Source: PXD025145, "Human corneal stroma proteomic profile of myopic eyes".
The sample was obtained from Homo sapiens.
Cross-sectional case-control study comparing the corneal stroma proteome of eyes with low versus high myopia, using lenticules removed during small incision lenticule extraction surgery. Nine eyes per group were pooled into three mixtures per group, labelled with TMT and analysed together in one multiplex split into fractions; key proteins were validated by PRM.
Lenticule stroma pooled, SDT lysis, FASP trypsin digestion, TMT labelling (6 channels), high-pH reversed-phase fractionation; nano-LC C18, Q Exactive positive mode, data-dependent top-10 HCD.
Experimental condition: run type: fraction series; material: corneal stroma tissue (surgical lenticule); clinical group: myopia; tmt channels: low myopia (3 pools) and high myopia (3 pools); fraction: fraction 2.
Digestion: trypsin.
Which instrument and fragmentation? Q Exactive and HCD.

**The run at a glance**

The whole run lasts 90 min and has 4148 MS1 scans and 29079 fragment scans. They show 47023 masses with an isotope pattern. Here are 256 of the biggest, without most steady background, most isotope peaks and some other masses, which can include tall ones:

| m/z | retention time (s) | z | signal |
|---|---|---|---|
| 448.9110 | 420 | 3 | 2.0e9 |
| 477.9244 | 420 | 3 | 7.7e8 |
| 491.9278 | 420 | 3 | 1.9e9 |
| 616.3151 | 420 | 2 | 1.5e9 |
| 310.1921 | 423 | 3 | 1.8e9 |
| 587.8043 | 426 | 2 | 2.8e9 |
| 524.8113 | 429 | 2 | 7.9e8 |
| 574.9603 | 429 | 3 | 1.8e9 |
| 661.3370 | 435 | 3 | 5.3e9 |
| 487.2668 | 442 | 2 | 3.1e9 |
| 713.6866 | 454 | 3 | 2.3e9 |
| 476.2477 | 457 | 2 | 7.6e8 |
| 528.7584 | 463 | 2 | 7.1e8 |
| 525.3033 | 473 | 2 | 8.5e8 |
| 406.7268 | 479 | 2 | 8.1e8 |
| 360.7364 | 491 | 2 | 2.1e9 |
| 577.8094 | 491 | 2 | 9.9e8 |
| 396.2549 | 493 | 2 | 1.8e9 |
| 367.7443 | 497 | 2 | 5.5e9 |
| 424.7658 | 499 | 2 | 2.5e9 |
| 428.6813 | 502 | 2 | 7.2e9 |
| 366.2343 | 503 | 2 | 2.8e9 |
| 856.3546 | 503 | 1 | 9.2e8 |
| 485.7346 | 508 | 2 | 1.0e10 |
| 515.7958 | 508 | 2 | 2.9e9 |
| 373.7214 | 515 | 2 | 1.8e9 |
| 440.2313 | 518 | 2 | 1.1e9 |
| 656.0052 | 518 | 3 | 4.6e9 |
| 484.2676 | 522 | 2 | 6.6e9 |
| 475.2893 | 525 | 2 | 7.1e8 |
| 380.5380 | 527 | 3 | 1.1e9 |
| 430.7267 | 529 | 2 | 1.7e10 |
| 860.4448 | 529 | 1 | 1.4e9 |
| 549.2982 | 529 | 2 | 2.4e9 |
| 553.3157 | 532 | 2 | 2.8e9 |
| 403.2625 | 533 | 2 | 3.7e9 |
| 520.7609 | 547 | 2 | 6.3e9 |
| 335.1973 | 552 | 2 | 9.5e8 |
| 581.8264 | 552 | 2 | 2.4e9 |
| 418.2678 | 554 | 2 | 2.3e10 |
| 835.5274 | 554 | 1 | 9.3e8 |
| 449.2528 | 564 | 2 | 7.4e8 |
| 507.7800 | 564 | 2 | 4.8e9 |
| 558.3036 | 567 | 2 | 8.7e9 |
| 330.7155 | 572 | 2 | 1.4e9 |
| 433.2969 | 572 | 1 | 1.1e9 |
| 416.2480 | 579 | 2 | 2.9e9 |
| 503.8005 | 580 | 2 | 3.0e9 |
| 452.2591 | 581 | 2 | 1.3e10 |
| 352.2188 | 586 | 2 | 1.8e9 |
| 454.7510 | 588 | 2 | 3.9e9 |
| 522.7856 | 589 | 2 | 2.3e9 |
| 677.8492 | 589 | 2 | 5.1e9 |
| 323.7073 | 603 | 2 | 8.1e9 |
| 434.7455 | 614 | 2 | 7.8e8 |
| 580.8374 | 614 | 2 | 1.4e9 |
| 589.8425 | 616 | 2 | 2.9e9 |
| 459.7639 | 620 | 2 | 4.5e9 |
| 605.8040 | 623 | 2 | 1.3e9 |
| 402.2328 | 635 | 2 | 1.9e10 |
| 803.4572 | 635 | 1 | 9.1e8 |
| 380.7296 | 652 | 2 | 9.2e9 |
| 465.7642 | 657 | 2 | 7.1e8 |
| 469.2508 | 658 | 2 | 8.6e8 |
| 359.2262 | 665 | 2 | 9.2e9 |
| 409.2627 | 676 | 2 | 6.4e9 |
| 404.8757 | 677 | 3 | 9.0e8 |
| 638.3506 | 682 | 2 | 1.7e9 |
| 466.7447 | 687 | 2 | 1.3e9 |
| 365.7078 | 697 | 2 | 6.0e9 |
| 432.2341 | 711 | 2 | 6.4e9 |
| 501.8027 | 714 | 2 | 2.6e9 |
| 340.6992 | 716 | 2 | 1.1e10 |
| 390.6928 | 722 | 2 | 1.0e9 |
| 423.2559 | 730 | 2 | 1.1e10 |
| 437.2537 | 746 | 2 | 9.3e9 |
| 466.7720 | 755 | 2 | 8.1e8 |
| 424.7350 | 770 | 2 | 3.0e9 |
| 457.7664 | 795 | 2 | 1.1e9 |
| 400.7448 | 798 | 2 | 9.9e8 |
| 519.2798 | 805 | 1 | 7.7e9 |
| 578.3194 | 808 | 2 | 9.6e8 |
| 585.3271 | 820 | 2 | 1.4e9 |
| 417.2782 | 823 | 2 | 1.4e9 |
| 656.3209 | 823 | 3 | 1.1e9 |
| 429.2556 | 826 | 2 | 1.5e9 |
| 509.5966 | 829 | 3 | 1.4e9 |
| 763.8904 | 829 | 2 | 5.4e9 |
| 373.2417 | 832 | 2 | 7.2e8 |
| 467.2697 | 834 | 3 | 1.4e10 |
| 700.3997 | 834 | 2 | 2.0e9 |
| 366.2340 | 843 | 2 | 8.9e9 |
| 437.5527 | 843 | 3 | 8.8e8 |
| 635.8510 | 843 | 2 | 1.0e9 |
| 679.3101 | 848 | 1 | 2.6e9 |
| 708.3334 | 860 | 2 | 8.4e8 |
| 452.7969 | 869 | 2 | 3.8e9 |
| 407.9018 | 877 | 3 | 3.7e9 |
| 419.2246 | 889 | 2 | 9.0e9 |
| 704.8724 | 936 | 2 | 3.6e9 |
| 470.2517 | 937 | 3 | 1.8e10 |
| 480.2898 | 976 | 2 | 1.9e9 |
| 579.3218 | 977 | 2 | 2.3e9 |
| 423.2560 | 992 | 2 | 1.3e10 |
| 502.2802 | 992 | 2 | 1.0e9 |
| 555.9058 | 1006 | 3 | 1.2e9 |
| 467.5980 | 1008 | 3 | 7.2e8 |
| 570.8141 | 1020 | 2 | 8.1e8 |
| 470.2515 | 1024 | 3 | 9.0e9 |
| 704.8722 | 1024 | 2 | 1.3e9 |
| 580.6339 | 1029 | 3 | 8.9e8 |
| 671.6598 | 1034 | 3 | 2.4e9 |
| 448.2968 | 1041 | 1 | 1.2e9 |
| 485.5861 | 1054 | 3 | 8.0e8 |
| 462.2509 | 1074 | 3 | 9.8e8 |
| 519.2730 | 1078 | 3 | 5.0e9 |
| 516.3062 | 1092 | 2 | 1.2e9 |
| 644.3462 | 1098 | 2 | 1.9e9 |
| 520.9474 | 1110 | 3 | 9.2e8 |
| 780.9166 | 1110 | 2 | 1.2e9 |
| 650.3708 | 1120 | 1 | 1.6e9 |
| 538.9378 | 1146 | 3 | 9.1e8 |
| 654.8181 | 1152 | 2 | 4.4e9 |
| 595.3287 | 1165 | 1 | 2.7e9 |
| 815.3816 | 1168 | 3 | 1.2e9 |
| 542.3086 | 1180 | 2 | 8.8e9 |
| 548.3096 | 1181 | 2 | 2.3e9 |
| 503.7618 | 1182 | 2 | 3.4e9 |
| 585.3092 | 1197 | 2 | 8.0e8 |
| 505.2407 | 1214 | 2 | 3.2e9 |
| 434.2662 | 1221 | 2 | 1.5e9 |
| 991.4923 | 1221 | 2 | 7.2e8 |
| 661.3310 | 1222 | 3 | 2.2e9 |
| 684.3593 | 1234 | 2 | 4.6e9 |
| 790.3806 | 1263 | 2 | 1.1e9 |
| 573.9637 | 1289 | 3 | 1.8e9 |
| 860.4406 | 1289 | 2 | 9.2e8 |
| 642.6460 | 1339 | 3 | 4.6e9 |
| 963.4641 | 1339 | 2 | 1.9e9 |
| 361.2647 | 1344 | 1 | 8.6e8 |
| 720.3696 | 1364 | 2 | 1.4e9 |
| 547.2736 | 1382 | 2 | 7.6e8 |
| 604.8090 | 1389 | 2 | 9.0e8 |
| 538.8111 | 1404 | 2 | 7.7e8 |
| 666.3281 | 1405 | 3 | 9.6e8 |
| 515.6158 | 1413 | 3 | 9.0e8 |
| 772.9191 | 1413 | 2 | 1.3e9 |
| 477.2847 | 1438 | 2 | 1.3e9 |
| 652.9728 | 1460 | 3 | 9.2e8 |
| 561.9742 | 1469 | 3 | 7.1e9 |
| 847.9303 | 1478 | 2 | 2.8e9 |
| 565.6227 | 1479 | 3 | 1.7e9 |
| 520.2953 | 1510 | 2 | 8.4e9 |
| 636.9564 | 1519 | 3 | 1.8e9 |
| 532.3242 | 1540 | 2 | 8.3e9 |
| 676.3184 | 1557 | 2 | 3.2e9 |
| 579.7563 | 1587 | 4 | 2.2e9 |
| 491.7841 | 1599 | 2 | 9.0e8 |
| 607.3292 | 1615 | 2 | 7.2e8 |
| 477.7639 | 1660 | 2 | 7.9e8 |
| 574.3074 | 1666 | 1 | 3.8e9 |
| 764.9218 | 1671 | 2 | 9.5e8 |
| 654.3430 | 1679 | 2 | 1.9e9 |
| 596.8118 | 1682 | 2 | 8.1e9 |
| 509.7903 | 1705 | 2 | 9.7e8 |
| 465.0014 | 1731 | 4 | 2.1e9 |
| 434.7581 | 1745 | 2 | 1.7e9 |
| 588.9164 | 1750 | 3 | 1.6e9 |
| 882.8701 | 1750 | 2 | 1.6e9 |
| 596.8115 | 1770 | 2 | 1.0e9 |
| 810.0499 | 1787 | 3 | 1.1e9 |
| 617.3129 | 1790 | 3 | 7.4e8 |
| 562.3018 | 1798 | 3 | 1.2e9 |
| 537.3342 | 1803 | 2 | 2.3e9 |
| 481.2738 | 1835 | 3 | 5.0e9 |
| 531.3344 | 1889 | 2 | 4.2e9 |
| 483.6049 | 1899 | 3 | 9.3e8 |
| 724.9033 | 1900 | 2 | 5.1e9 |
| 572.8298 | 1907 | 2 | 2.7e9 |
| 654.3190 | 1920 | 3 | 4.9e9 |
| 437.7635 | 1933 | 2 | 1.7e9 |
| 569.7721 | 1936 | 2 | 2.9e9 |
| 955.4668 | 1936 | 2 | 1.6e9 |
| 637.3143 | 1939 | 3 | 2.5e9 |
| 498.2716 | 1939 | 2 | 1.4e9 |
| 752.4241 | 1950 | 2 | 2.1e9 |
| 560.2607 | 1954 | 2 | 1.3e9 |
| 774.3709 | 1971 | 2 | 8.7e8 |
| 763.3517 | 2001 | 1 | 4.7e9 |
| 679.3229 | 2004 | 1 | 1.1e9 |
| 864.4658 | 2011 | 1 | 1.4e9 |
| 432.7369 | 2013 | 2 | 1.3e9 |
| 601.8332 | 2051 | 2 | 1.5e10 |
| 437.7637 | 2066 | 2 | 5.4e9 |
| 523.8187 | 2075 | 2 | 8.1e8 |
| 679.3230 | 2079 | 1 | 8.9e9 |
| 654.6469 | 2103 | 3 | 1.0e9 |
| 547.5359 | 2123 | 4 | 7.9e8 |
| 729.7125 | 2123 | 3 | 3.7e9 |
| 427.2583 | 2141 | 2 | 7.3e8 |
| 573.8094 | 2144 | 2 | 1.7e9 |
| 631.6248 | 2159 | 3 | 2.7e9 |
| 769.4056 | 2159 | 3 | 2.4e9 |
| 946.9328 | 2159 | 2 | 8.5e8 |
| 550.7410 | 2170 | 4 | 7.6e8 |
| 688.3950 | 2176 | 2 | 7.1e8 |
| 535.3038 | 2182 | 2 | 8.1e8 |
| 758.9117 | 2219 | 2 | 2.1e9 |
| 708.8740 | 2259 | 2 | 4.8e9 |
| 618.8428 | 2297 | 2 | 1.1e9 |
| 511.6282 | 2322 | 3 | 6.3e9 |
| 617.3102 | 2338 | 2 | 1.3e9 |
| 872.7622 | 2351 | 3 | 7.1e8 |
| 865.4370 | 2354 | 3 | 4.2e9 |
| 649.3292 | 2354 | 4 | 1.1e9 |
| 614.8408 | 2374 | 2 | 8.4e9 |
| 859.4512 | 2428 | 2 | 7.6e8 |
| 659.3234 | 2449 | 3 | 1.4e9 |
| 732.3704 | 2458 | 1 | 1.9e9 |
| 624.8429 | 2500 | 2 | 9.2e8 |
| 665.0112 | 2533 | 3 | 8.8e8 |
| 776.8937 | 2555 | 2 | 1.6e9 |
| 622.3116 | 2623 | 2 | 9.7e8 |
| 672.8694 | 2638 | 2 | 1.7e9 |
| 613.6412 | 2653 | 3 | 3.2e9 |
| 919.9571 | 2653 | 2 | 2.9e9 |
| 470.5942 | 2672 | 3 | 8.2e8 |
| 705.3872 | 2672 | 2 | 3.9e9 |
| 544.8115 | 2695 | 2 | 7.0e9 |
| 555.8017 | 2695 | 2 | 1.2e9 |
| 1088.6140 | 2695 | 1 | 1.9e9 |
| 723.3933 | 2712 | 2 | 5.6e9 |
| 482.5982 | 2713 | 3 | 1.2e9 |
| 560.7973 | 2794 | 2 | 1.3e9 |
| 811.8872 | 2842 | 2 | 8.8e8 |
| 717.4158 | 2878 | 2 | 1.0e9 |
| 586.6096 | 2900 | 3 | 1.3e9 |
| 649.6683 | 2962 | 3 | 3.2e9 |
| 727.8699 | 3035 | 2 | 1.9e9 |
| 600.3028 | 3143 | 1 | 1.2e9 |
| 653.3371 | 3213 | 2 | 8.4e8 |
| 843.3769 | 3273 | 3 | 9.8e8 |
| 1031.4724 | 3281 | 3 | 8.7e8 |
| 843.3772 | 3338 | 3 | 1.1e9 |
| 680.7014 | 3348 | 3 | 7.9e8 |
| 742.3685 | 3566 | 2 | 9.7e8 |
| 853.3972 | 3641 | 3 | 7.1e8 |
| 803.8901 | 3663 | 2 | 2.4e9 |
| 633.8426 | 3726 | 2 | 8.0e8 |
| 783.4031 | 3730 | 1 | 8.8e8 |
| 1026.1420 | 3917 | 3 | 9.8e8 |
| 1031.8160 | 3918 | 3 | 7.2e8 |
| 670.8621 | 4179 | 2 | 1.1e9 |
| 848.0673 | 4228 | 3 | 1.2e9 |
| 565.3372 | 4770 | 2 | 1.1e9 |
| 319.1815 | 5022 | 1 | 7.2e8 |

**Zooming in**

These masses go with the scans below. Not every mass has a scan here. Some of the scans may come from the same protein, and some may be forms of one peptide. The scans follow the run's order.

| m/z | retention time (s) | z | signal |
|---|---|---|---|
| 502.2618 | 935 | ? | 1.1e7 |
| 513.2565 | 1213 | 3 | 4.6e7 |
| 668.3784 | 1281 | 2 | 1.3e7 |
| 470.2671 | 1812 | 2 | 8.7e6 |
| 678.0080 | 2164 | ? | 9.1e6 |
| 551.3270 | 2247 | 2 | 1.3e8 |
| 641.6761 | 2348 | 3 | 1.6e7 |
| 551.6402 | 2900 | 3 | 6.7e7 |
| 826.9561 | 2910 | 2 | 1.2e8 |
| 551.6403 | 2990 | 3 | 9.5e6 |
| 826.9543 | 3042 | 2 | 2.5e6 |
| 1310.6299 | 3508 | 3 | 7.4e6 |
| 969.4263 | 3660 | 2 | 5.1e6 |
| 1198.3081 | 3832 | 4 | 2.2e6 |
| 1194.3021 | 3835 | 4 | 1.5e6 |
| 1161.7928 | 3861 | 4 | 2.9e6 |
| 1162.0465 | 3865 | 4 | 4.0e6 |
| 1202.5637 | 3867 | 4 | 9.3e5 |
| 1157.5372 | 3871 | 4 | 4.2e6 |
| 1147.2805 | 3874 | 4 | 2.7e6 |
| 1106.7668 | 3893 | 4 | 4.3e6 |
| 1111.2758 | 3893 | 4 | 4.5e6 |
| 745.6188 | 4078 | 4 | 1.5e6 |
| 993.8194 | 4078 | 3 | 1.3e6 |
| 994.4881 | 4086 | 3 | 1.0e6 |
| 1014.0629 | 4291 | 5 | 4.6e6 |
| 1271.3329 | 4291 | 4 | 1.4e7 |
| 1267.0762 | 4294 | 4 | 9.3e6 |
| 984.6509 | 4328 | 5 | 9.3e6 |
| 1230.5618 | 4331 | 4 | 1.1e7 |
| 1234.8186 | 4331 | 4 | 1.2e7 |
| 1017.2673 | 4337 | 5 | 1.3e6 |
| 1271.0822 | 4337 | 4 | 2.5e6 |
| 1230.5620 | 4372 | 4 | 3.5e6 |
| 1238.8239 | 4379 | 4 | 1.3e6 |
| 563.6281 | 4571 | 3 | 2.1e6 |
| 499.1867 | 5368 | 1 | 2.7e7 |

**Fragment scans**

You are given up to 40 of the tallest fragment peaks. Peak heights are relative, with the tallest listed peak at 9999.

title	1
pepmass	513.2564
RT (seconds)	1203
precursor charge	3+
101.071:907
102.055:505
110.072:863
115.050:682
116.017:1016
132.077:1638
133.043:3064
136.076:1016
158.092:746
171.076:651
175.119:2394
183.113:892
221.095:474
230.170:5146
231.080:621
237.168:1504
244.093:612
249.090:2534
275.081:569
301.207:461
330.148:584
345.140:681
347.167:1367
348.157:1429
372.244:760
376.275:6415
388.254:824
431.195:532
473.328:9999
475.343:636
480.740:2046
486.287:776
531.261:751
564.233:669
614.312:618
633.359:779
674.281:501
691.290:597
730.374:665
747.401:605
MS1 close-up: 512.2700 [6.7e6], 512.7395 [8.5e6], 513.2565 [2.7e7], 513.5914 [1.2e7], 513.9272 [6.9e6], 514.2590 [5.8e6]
Likeliest peptide: M[Oxidation]TVTDQVNC[Carbamidomethyl]PK[TMT6plex]
ID confidence: 0.99
Source protein: Apolipoprotein D (APOD, P05090)
Identified fragments:
- 376.275: y1
- 473.328: y2
- 237.168: y2^2+
- 633.359: y3
- 747.401: y4
- 249.090: b2
- 348.157: b3
- 564.233: b5
- 730.374: y4-17
- 231.080: b2-18
- 330.148: b3-18
- 431.195: b4-18
- 674.281: b6-18
- 221.095: a2
- 244.093: DQ internal
- 275.081: NC[Carbamidomethyl] internal
- 345.140: TDQ internal
- 101.071: Imm-Q
- 133.043: Imm-C(cam)
- 230.170: cleaved tag

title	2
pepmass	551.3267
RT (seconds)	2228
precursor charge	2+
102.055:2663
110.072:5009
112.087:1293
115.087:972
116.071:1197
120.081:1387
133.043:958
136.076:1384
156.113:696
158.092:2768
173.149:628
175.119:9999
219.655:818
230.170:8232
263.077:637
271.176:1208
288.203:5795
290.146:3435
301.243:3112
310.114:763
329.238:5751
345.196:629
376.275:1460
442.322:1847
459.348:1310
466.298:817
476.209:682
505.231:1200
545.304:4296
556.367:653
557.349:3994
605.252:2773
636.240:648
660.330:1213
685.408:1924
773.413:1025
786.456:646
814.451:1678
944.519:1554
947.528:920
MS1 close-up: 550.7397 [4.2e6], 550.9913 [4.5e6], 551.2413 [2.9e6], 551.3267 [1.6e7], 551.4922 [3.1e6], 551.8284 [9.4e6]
Likeliest peptide: [TMT6plex]-VLN[Deamidated]QELR
ID confidence: 0.98
Source protein: Apolipoprotein D (APOD, P05090)
Identified fragments:
- 175.119: y1
- 288.203: y2
- 545.304: y4
- 660.330: y5
- 773.413: y6
- 329.238: b1
- 442.322: b2
- 557.349: b3
- 685.408: b4
- 814.451: b5
- 158.092: y1-17
- 271.176: y2-17
- 301.243: a1
- 786.456: a5
- 102.055: Imm-E
- 112.087: Imm-R-17
- 230.170: cleaved tag

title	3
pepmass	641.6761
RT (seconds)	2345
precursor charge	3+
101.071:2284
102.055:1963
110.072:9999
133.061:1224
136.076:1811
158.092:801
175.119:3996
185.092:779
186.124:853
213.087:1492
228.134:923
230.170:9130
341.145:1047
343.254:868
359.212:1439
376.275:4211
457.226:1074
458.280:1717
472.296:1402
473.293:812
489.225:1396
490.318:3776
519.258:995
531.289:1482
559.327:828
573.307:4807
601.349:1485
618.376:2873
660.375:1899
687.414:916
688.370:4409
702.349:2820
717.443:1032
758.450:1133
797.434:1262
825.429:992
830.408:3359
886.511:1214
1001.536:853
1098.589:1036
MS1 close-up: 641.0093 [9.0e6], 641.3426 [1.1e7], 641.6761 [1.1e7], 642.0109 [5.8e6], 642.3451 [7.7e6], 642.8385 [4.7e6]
Likeliest peptide: [TMT6plex]-LESEHPDQAQAILSR
ID confidence: 0.99
Source protein: Spectrin beta chain, non-erythrocytic 1 (SPTBN1, Q01082)
Identified fragments:
- 175.119: y1
- 687.414: y6
- 758.450: y7
- 886.511: y8
- 1001.536: y9
- 1098.589: y10
- 343.254: b1
- 472.296: b2
- 559.327: b3
- 688.370: b4
- 825.429: b5
- 519.258: b7^2+
- 158.092: y1-17
- 660.375: a4
- 797.434: a5
- 341.145: PDQ internal
- 101.071: Imm-Q
- 102.055: Imm-E
- 110.072: Imm-H
- 230.170: cleaved tag

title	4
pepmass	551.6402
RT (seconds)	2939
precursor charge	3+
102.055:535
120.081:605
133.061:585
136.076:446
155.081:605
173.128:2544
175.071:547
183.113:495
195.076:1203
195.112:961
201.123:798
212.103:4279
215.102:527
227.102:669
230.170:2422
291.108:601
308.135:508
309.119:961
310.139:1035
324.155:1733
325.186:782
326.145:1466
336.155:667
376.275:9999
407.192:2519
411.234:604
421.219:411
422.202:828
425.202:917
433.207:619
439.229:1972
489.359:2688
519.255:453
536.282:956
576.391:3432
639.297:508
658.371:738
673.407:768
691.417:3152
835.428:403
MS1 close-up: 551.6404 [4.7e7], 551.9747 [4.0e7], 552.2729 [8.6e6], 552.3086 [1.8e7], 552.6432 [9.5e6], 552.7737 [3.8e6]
Likeliest peptide: NPNLPPETVDSLK[TMT6plex]
ID confidence: 0.99
Source protein: Apolipoprotein D (APOD, P05090)
Identified fragments:
- 376.275: y1
- 489.359: y2
- 576.391: y3
- 691.417: y4
- 212.103: b2
- 326.145: b3
- 439.229: b4
- 536.282: b5
- 673.407: y4-18
- 195.076: b2-17
- 308.135: b3-18
- 309.119: b3-17
- 421.219: b4-18
- 422.202: b4-17
- 519.255: b5-17
- 411.234: a4
- 173.128: TV-28 internal
- 183.113: TV-18 internal
- 195.112: PP internal
- 201.123: TV internal
- 215.102: VD internal
- 227.102: PE internal
- 324.155: PPE internal
- 325.186: PNL internal
- 425.202: PPET internal
- 639.297: PPETVD internal
- 102.055: Imm-E
- 230.170: cleaved tag

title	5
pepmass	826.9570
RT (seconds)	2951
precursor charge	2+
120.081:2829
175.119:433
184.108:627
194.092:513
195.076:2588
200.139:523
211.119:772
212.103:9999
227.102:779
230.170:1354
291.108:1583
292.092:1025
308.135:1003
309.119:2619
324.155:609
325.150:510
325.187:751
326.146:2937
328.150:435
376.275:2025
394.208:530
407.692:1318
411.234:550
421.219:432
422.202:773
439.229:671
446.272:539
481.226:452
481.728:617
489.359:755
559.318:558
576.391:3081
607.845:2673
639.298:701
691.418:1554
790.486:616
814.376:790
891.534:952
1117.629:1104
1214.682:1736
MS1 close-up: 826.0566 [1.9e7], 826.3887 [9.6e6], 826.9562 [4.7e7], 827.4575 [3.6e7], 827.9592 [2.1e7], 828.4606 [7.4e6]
Same neutral mass as scan 4, in a different charge state and at about the same time. The peaks in common include scan 4's b2, b3, b4, y1, y2, y3 and y4.
Likeliest peptide: NPNLPPETVDSLK[TMT6plex]
ID confidence: 0.99
Source protein: Apolipoprotein D (APOD, P05090)
Identified fragments:
- 376.275: y1
- 489.359: y2
- 576.391: y3
- 691.418: y4
- 790.486: y5
- 891.534: y6
- 446.272: y6^2+
- 1117.629: y8
- 559.318: y8^2+
- 1214.682: y9
- 607.845: y9^2+
- 212.103: b2
- 326.146: b3
- 439.229: b4
- 194.092: b2-18
- 195.076: b2-17
- 308.135: b3-18
- 309.119: b3-17
- 421.219: b4-18
- 422.202: b4-17
- 184.108: a2
- 411.234: a4
- 227.102: PE internal
- 324.155: PPE internal
- 325.187: PNL internal
- 328.150: PET internal
- 639.298: PPETVD internal
- 230.170: cleaved tag

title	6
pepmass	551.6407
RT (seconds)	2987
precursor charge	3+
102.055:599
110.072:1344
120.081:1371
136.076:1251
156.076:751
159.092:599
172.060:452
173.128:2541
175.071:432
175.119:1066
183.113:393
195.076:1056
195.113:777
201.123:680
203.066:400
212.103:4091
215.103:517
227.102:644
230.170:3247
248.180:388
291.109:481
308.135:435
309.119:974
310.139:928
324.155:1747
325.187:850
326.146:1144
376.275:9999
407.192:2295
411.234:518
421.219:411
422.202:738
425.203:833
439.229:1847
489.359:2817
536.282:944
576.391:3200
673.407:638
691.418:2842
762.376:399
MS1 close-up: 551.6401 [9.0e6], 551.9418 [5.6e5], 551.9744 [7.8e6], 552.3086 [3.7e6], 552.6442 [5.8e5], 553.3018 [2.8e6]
Same neutral mass as scan 5, in a different charge state. Shared peaks include scan 5's b2, b3, b4, y1, y2, y3 and y4.
Likeliest peptide: NPNLPPETVDSLK[TMT6plex]
ID confidence: 0.99
Source protein: Apolipoprotein D (APOD, P05090)
Identified fragments:
- 376.275: y1
- 489.359: y2
- 576.391: y3
- 691.418: y4
- 212.103: b2
- 326.146: b3
- 439.229: b4
- 536.282: b5
- 762.376: b7
- 673.407: y4-18
- 195.076: b2-17
- 308.135: b3-18
- 309.119: b3-17
- 421.219: b4-18
- 422.202: b4-17
- 411.234: a4
- 173.128: TV-28 internal
- 175.071: DS-28 internal
- 183.113: TV-18 internal
- 195.113: PP internal
- 201.123: TV internal
- 203.066: DS internal
- 215.103: VD internal
- 227.102: PE internal
- 324.155: PPE internal
- 325.187: PNL internal
- 425.203: PPET internal
- 102.055: Imm-E
- 230.170: cleaved tag

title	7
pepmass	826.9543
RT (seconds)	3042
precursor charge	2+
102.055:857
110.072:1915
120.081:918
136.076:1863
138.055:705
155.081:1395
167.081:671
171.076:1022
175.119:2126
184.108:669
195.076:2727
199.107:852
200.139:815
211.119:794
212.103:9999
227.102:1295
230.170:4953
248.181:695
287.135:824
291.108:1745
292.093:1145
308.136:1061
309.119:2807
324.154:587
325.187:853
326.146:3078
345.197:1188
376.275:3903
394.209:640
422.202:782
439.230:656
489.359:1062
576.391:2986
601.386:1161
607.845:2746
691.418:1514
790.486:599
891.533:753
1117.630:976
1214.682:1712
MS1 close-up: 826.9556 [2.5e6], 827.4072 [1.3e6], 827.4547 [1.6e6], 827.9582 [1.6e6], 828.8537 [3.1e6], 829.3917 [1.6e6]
Same neutral mass as scan 4, at another charge, but 2 min later. Recurring here: scan 4's b2, b3, b4, y1, y2, y3 and y4.
Likeliest peptide: NPNLPPETVDSLK[TMT6plex]
ID confidence: 0.99
Source protein: Apolipoprotein D (APOD, P05090)
Identified fragments:
- 376.275: y1
- 489.359: y2
- 576.391: y3
- 691.418: y4
- 790.486: y5
- 891.533: y6
- 1117.630: y8
- 1214.682: y9
- 607.845: y9^2+
- 212.103: b2
- 326.146: b3
- 439.230: b4
- 195.076: b2-17
- 308.136: b3-18
- 309.119: b3-17
- 422.202: b4-17
- 184.108: a2
- 199.107: PE-28 internal
- 227.102: PE internal
- 324.154: PPE internal
- 325.187: PNL internal
- 102.055: Imm-E
- 230.170: cleaved tag

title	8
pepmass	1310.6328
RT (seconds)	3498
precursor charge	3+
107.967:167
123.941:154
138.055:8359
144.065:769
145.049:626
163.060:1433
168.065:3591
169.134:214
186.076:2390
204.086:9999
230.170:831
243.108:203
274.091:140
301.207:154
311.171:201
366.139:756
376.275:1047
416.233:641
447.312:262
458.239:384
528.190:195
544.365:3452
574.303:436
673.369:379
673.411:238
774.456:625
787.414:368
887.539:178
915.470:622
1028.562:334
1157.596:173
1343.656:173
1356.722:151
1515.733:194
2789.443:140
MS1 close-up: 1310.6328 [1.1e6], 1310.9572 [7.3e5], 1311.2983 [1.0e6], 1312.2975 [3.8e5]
Likeliest peptide: not identified

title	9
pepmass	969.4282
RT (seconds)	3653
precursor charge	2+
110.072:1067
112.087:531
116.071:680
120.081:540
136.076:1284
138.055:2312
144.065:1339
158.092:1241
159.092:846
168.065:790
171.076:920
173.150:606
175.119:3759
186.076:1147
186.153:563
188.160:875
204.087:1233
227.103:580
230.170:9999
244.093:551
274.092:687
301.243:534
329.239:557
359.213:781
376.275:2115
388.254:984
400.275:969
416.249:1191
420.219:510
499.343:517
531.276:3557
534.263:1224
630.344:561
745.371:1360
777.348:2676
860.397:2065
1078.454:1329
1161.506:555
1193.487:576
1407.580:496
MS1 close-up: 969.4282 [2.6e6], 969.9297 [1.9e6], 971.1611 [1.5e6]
Likeliest peptide: [TMT6plex]-WDVDDWDNENSSAR
ID confidence: 0.99
Source protein: Spectrin beta chain, non-erythrocytic 1 (SPTBN1, Q01082)
Identified fragments:
- 175.119: y1
- 420.219: y4
- 534.263: y5
- 777.348: y7
- 1078.454: y9
- 1193.487: y10
- 1407.580: y12
- 416.249: b1
- 531.276: b2
- 630.344: b3
- 745.371: b4
- 860.397: b5
- 1161.506: b7
- 158.092: y1-17
- 388.254: a1
- 244.093: NE internal
- 112.087: Imm-R-17
- 159.092: Imm-W
- 230.170: cleaved tag

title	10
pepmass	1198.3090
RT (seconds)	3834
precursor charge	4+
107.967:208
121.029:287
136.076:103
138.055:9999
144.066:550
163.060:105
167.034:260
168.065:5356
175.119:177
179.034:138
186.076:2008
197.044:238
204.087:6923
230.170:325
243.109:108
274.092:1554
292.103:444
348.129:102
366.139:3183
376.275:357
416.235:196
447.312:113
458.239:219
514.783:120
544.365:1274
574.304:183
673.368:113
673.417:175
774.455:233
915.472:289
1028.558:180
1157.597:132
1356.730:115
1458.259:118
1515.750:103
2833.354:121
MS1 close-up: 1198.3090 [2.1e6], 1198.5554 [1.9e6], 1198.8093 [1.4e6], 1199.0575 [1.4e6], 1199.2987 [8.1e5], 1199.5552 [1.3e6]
Likeliest peptide: [TMT6plex]-ADGTVNQIEGEATPVN[Glycan:HexNAc4Hex6NeuAc1]LTEPAK[TMT6plex] isolated at M+2
ID confidence: 0.90
Source protein: Apolipoprotein D (APOD, P05090)
Identified fragments:
- 376.275: y1
- 447.312: y2
- 544.365: y3
- 774.455: y5
- 416.235: b2
- 574.304: b4
- 673.368: b5
- 915.472: b7
- 1028.558: b8
- 1157.597: b9
- 1515.750: b13
- 138.055: HexNAc fragment
- 144.066: HexNAc fragment
- 168.065: HexNAc-2H2O
- 186.076: HexNAc-H2O
- 204.087: HexNAc
- 274.092: NeuAc-H2O
- 292.103: NeuAc
- 366.139: HexHexNAc
- 1356.730: Y0^2+
- 1458.259: Y1^2+
- 243.109: NQ internal
- 230.170: cleaved tag

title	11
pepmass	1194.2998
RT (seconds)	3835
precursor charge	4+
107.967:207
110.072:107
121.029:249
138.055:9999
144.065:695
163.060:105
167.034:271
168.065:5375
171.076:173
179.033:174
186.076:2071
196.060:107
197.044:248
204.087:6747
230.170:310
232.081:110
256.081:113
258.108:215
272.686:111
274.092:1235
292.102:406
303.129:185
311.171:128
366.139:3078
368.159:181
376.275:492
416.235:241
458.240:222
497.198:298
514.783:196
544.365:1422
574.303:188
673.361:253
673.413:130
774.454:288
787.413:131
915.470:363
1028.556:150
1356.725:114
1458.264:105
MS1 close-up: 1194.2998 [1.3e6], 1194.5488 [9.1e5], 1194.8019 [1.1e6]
Likeliest peptide: [TMT6plex]-ADGTVNQIEGEATPVNLTEPAK[TMT6plex] carrying about 2061 Da of N-glycan of unsettled composition, taking the precursor as the M+1 isotope peak
ID confidence: 0.90
Source protein: Apolipoprotein D (APOD, P05090)
Identified fragments:
- 376.275: y1
- 544.365: y3
- 272.686: y3^2+
- 673.413: y4
- 774.454: y5
- 416.235: b2
- 574.303: b4
- 787.413: b6
- 915.470: b7
- 1028.556: b8
- 138.055: HexNAc fragment
- 144.065: HexNAc fragment
- 168.065: HexNAc-2H2O
- 186.076: HexNAc-H2O
- 204.087: HexNAc
- 366.139: HexHexNAc
- 1356.725: Y0^2+
- 1458.264: Y1^2+
- 258.108: GEA internal
- 311.171: PVN internal
- 230.170: cleaved tag

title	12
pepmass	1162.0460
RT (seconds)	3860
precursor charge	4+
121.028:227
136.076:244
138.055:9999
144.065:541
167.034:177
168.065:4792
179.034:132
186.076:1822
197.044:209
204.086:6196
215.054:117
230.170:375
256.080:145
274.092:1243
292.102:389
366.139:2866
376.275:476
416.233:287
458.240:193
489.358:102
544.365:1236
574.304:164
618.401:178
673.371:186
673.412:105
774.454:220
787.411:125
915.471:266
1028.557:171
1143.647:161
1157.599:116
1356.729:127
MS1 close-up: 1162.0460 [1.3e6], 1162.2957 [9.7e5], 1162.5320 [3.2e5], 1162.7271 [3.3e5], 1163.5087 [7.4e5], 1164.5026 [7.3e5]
Likeliest peptide: no confident match

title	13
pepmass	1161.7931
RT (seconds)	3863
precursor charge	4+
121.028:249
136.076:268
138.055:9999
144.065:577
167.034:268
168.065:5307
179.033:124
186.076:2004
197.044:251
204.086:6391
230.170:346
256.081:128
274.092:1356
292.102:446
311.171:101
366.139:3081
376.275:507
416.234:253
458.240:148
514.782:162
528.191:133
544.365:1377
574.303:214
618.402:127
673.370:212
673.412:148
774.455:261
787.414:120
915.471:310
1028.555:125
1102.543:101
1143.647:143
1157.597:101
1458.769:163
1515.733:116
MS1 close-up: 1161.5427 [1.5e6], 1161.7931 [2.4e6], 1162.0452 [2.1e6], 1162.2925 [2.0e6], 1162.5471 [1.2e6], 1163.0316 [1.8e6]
Likeliest peptide: unidentified

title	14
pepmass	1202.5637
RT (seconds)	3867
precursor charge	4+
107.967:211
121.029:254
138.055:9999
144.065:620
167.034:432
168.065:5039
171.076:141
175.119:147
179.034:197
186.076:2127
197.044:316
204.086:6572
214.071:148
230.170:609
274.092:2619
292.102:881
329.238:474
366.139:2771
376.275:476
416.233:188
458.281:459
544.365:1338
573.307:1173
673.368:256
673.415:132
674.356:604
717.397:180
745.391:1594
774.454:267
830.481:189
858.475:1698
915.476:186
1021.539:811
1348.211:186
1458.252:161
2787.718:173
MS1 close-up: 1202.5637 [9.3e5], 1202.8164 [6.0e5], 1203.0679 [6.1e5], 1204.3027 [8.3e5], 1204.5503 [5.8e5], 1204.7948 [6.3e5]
Likeliest peptide: not identified

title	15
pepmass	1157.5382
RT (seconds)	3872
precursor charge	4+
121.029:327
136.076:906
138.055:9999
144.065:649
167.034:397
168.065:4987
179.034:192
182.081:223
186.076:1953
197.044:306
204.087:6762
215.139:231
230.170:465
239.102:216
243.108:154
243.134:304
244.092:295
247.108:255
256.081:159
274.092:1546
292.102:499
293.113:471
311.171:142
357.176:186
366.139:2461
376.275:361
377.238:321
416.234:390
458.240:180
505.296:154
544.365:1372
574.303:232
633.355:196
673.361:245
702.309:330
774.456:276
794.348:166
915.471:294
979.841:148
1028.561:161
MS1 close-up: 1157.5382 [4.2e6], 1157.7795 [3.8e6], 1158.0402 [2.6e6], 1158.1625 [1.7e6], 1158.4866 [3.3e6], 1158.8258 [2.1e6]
Likeliest peptide: no reliable match

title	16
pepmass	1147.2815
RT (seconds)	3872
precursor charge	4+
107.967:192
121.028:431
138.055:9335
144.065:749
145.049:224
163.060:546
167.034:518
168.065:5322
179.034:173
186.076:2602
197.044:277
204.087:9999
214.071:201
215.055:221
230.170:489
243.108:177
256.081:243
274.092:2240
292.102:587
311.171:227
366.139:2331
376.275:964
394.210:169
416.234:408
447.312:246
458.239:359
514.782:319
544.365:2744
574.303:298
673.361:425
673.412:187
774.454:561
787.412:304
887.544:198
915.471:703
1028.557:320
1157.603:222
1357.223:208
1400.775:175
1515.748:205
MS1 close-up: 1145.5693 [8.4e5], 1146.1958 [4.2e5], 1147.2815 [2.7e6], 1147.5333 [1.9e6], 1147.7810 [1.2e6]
Likeliest peptide: unidentified

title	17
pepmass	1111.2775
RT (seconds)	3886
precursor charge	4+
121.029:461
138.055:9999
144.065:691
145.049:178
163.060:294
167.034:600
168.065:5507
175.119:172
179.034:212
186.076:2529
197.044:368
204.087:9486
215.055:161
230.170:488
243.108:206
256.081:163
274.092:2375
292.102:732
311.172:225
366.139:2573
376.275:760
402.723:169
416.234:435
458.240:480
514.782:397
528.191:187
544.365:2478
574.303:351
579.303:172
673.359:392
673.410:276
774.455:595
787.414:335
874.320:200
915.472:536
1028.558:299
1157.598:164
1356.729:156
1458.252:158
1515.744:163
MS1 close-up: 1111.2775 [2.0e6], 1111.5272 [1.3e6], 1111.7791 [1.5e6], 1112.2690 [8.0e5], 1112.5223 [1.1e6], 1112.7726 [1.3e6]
Likeliest peptide: [TMT6plex]-ADGTVNQIEGEATPVNLTEPAK[TMT6plex] carrying about 1728 Da of N-glycan of unsettled composition, taking the precursor as the M+2 isotope peak
ID confidence: 0.90
Source protein: Apolipoprotein D (APOD, P05090)
Identified fragments:
- 376.275: y1
- 544.365: y3
- 673.410: y4
- 774.455: y5
- 416.234: b2
- 574.303: b4
- 787.414: b6
- 915.472: b7
- 1028.558: b8
- 1157.598: b9
- 1515.744: b13
- 138.055: HexNAc fragment
- 144.065: HexNAc fragment
- 168.065: HexNAc-2H2O
- 186.076: HexNAc-H2O
- 204.087: HexNAc
- 366.139: HexHexNAc
- 528.191: Hex2HexNAc
- 1356.729: Y0^2+
- 1458.252: Y1^2+
- 243.108: NQ internal
- 311.172: PVN internal
- 230.170: cleaved tag

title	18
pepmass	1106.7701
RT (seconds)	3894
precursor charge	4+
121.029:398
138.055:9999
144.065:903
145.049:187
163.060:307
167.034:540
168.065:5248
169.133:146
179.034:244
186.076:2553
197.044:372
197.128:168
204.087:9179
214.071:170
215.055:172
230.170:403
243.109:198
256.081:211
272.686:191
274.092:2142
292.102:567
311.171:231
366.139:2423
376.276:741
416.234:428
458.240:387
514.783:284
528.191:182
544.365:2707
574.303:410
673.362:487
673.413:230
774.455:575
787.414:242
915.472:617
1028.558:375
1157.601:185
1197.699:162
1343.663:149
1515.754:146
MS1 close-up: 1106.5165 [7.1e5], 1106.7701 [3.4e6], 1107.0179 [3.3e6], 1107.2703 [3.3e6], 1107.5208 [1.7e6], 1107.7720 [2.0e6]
Likeliest peptide: no confident match

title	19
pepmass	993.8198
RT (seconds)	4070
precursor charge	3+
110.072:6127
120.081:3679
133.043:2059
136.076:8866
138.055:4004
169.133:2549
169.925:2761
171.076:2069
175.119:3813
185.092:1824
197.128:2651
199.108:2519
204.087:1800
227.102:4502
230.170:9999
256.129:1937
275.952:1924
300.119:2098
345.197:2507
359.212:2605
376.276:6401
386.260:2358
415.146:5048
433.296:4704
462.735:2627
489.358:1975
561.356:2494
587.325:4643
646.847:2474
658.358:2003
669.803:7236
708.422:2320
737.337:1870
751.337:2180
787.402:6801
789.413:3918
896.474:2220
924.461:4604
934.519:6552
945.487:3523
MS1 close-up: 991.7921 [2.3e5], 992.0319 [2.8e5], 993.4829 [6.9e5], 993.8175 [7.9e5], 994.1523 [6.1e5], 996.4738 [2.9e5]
Likeliest peptide: [TMT6plex]-EIDAEHPSDDYFEPVAPEFQGK[TMT6plex] isolated at M+1
ID confidence: 0.99
Source protein: ATP-binding cassette sub-family A member 6 (ABCA6, Q8N139)
Identified fragments:
- 376.276: y1
- 433.296: y2
- 561.356: y3
- 708.422: y4
- 934.519: y6
- 359.212: b1
- 587.325: b3
- 658.358: b4
- 787.402: b5
- 924.461: b6
- 462.735: b6^2+
- 669.803: b10^2+
- 751.337: b11^2+
- 169.133: PV-28 internal
- 185.092: PS internal
- 197.128: PV internal
- 199.108: EP-28 internal
- 227.102: EP internal
- 300.119: PSD internal
- 415.146: PSDD internal
- 110.072: Imm-H
- 120.081: Imm-F
- 136.076: Imm-Y
- 230.170: cleaved tag

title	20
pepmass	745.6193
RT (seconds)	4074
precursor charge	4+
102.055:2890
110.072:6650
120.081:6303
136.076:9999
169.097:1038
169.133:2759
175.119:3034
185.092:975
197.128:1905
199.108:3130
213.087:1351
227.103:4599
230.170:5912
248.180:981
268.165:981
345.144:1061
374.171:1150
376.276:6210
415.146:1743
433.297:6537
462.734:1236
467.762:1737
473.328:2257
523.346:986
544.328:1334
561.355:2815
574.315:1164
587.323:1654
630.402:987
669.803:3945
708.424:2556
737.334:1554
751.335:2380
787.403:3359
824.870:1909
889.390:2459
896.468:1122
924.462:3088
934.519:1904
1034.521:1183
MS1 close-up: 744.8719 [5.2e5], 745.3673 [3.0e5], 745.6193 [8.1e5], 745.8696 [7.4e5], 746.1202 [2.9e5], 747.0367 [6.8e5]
Likeliest peptide: [TMT6plex]-EIDAEHPSDDYFEPVAPEFQGK[TMT6plex] isolated at M+1
ID confidence: 0.99
Source protein: ATP-binding cassette sub-family A member 6 (ABCA6, Q8N139)
Identified fragments:
- 376.276: y1
- 433.297: y2
- 561.355: y3
- 708.424: y4
- 934.519: y6
- 467.762: y6^2+
- 587.323: b3
- 787.403: b5
- 924.462: b6
- 462.734: b6^2+
- 669.803: b10^2+
- 751.335: b11^2+
- 824.870: b12^2+
- 889.390: b13^2+
- 544.328: y3-17
- 896.468: a6
- 169.097: AP internal
- 169.133: PV-28 internal
- 185.092: PS internal
- 197.128: PV internal
- 199.108: EP-28 internal
- 227.103: EP internal
- 268.165: PVA internal
- 374.171: FEP internal
- 415.146: PSDD internal
- 102.055: Imm-E
- 110.072: Imm-H
- 120.081: Imm-F
- 136.076: Imm-Y
- 230.170: cleaved tag

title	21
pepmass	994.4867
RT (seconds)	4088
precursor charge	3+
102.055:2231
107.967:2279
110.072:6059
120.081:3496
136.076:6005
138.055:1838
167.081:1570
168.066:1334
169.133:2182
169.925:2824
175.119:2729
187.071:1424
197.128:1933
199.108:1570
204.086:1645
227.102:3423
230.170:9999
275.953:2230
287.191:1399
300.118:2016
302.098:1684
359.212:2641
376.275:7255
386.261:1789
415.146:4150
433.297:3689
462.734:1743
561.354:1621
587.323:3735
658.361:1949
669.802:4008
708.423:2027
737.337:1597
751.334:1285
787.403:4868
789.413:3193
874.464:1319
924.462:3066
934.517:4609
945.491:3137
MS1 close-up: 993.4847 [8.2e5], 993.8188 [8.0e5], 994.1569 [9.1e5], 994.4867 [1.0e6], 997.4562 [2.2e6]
Likeliest peptide: [TMT6plex]-EIDAEHPSDDYFEPVAPEFQGK[TMT6plex] isolated at M+3
ID confidence: 0.99
Source protein: ATP-binding cassette sub-family A member 6 (ABCA6, Q8N139)
Identified fragments:
- 376.275: y1
- 433.297: y2
- 561.354: y3
- 708.423: y4
- 934.517: y6
- 359.212: b1
- 587.323: b3
- 658.361: b4
- 787.403: b5
- 924.462: b6
- 462.734: b6^2+
- 669.802: b10^2+
- 751.334: b11^2+
- 169.133: PV-28 internal
- 187.071: DA internal
- 197.128: PV internal
- 199.108: EP-28 internal
- 227.102: EP internal
- 300.118: PSD internal
- 415.146: PSDD internal
- 102.055: Imm-E
- 110.072: Imm-H
- 120.081: Imm-F
- 136.076: Imm-Y
- 230.170: cleaved tag

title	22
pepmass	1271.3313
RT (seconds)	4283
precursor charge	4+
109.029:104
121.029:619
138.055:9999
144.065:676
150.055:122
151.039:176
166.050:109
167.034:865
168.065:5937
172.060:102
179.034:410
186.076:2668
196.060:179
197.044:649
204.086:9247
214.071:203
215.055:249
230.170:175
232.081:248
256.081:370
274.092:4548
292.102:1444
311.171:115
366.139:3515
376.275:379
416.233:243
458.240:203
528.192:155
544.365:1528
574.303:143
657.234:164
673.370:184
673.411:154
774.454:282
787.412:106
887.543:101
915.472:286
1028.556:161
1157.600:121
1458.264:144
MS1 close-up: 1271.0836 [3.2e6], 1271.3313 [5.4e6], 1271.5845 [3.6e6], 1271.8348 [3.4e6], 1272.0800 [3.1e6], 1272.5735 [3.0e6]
Likeliest peptide: unknown

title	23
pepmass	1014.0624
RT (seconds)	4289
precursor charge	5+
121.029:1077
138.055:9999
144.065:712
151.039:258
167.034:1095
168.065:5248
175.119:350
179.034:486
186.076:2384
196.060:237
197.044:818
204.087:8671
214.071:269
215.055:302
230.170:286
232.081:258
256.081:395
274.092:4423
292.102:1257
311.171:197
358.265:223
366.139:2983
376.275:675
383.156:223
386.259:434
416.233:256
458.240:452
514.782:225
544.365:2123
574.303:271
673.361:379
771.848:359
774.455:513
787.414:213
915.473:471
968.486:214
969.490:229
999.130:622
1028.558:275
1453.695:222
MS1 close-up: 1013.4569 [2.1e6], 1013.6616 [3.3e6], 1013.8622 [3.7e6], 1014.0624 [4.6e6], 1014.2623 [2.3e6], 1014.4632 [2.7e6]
Likeliest peptide: unidentified

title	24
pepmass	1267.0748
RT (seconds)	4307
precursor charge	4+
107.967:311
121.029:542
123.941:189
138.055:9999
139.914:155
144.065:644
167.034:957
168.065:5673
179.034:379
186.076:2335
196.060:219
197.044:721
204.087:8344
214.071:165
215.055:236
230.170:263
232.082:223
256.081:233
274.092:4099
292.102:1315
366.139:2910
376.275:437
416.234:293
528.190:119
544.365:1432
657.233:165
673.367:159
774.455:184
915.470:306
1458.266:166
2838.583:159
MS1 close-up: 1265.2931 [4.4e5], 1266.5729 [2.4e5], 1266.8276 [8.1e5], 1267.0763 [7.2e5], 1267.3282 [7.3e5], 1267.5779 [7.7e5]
Likeliest peptide: unassigned

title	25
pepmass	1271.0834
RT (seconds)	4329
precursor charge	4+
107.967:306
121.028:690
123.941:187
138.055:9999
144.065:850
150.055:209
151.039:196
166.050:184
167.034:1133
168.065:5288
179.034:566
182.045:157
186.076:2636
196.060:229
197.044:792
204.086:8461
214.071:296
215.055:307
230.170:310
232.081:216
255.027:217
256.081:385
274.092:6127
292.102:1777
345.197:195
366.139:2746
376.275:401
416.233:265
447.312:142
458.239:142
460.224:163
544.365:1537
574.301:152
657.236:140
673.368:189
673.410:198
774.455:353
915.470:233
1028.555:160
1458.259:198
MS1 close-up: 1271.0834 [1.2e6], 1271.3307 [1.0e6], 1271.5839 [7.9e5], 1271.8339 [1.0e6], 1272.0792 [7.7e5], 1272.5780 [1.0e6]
Likeliest peptide: none found

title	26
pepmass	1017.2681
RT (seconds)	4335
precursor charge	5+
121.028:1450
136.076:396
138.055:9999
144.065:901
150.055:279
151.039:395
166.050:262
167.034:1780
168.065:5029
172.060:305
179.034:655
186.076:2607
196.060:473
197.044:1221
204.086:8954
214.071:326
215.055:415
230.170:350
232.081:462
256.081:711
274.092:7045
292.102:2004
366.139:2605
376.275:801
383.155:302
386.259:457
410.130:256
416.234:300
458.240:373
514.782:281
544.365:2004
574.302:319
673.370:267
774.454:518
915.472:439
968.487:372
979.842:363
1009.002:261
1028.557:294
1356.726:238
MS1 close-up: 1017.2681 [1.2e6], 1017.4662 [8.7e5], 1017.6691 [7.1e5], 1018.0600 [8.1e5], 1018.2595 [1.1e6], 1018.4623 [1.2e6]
Likeliest peptide: unidentified

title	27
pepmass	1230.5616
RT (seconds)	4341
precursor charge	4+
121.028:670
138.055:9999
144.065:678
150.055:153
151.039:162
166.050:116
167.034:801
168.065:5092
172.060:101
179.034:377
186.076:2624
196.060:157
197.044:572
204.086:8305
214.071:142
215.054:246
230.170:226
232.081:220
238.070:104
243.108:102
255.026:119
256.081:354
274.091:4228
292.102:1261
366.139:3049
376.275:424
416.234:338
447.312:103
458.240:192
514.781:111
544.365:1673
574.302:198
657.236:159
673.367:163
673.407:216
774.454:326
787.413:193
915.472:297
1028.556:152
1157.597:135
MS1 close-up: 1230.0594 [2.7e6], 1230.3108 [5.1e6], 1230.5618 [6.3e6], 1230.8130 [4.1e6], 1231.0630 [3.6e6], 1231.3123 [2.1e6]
Likeliest peptide: no peptide assigned

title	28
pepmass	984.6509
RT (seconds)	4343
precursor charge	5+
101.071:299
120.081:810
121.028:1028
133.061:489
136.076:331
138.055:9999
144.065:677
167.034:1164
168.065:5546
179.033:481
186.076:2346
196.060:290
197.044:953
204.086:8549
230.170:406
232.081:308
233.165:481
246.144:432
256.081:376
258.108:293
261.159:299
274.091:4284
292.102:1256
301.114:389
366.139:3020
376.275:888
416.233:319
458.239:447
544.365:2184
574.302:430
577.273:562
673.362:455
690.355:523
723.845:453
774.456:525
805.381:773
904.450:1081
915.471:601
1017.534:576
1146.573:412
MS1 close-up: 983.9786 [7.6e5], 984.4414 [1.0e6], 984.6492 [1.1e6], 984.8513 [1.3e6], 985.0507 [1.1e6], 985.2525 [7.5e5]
Likeliest peptide: unknown

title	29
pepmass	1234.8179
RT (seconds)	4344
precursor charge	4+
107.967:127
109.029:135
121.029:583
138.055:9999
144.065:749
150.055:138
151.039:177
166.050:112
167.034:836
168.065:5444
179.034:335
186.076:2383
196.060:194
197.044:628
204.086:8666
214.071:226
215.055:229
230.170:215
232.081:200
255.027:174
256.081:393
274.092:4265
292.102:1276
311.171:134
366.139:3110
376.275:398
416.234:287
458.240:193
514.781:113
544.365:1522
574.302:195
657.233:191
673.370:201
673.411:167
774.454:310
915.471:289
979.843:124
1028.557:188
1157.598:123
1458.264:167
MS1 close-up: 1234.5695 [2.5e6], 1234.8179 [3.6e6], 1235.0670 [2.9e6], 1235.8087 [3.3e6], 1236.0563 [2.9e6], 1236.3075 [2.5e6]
Likeliest peptide: unassigned

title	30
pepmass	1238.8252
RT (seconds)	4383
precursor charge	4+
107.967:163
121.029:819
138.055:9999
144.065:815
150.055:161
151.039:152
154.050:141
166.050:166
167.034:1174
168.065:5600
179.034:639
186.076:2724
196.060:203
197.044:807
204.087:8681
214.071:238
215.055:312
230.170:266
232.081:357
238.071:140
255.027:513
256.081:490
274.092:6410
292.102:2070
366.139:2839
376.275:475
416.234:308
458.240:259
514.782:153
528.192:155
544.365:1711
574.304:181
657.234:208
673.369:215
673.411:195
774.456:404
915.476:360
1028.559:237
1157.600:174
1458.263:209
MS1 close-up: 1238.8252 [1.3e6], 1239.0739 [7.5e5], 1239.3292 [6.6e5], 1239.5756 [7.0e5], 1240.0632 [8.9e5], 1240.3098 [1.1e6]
Likeliest peptide: unknown

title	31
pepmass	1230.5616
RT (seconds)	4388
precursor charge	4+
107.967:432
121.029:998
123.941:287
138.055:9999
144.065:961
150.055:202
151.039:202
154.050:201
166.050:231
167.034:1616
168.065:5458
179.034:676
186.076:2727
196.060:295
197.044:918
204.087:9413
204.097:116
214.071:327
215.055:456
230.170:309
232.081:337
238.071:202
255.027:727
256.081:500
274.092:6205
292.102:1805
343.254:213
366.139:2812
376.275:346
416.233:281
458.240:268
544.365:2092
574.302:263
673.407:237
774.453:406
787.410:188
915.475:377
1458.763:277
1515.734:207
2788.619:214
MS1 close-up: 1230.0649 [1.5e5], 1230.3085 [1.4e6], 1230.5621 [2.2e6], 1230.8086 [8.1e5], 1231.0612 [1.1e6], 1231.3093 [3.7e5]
Likeliest peptide: no peptide assigned

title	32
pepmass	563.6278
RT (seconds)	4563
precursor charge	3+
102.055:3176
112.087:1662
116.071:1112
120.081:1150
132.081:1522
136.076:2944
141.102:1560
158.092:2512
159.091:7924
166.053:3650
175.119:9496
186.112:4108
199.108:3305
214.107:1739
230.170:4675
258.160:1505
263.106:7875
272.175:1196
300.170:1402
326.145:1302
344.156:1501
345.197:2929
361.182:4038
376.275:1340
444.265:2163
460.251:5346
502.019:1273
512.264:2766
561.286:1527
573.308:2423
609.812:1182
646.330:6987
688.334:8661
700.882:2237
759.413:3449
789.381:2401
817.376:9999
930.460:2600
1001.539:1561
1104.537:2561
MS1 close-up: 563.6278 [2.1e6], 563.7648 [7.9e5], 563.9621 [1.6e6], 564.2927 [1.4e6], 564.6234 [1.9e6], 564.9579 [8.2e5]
Likeliest peptide: [TMT6plex]-DVEDEILWVGER
ID confidence: 0.99
Source protein: Spectrin beta chain, non-erythrocytic 1 (SPTBN1, Q01082)
Identified fragments:
- 175.119: y1
- 361.182: y3
- 460.251: y4
- 646.330: y5
- 759.413: y6
- 1001.539: y8
- 345.197: b1
- 444.265: b2
- 573.308: b3
- 688.334: b4
- 817.376: b5
- 930.460: b6
- 158.092: y1-17
- 344.156: y3-17
- 789.381: a5
- 272.175: LW-28 internal
- 300.170: LW internal
- 102.055: Imm-E
- 112.087: Imm-R-17
- 159.091: Imm-W
- 230.170: cleaved tag

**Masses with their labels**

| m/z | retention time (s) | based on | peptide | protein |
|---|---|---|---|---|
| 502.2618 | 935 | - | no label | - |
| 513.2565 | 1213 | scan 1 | M[Oxidation]TVTDQVNC[Carbamidomethyl]PK[TMT6plex] | APOD |
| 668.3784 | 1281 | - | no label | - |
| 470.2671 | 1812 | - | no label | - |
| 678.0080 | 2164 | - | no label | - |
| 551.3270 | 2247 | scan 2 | [TMT6plex]-VLN[Deamidated]QELR | APOD |
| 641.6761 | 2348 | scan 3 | [TMT6plex]-LESEHPDQAQAILSR | SPTBN1 |
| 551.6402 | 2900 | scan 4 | NPNLPPETVDSLK[TMT6plex] | APOD |
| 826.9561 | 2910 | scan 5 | NPNLPPETVDSLK[TMT6plex] | APOD |
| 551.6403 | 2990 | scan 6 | NPNLPPETVDSLK[TMT6plex] | APOD |
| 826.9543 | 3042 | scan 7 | NPNLPPETVDSLK[TMT6plex] | APOD |
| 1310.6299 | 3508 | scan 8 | no label | - |
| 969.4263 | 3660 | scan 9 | [TMT6plex]-WDVDDWDNENSSAR | SPTBN1 |
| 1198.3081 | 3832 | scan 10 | [TMT6plex]-ADGTVNQIEGEATPVN[Glycan:HexNAc4Hex6NeuAc1]LTEPAK[TMT6plex] isolated at M+2 | APOD |
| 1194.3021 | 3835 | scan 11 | [TMT6plex]-ADGTVNQIEGEATPVNLTEPAK[TMT6plex] with an N-glycan of about 2061 Da, composition not settled, taking the precursor as the M+1 isotope peak | APOD |
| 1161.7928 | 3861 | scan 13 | no label | - |
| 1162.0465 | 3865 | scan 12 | no label | - |
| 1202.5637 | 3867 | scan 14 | no label | - |
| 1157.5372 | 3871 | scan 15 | no label | - |
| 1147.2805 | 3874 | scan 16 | no label | - |
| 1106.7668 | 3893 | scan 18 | no label | - |
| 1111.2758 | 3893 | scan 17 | [TMT6plex]-ADGTVNQIEGEATPVNLTEPAK[TMT6plex], glycosylated (about 1728 Da of glycan, composition uncertain), taking the precursor as the M+2 isotope peak | APOD |
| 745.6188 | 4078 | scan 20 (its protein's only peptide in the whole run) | [TMT6plex]-EIDAEHPSDDYFEPVAPEFQGK[TMT6plex] isolated at M+1 | ABCA6 (rests on one peptide) |
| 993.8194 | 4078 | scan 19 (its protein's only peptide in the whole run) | [TMT6plex]-EIDAEHPSDDYFEPVAPEFQGK[TMT6plex] isolated at M+1 | ABCA6 (rests on one peptide) |
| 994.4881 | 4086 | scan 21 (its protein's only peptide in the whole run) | [TMT6plex]-EIDAEHPSDDYFEPVAPEFQGK[TMT6plex] isolated at M+3 | ABCA6 (rests on one peptide) |
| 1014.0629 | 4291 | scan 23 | no label | - |
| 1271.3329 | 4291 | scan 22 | no label | - |
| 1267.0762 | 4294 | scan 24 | no label | - |
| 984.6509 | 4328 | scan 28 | no label | - |
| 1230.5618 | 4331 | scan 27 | no label | - |
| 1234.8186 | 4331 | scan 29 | no label | - |
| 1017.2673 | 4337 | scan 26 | no label | - |
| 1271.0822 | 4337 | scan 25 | no label | - |
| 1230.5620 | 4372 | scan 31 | no label | - |
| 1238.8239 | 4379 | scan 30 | no label | - |
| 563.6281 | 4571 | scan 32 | [TMT6plex]-DVEDEILWVGER | SPTBN1 |
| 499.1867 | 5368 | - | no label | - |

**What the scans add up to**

- Scans 1, 2, 4, 5, 6, 7, 10, 11 and 17: 4 peptides of Apolipoprotein D (APOD, P05090). These scans cover residues 76-104, 152-164 and 177-187 of its 189 residues.
- Scans 3, 9 and 32: 3 peptides of Spectrin beta chain, non-erythrocytic 1 (SPTBN1, Q01082). These scans cover residues 25-38, 1022-1036 and 1493-1504 of its 2364 residues.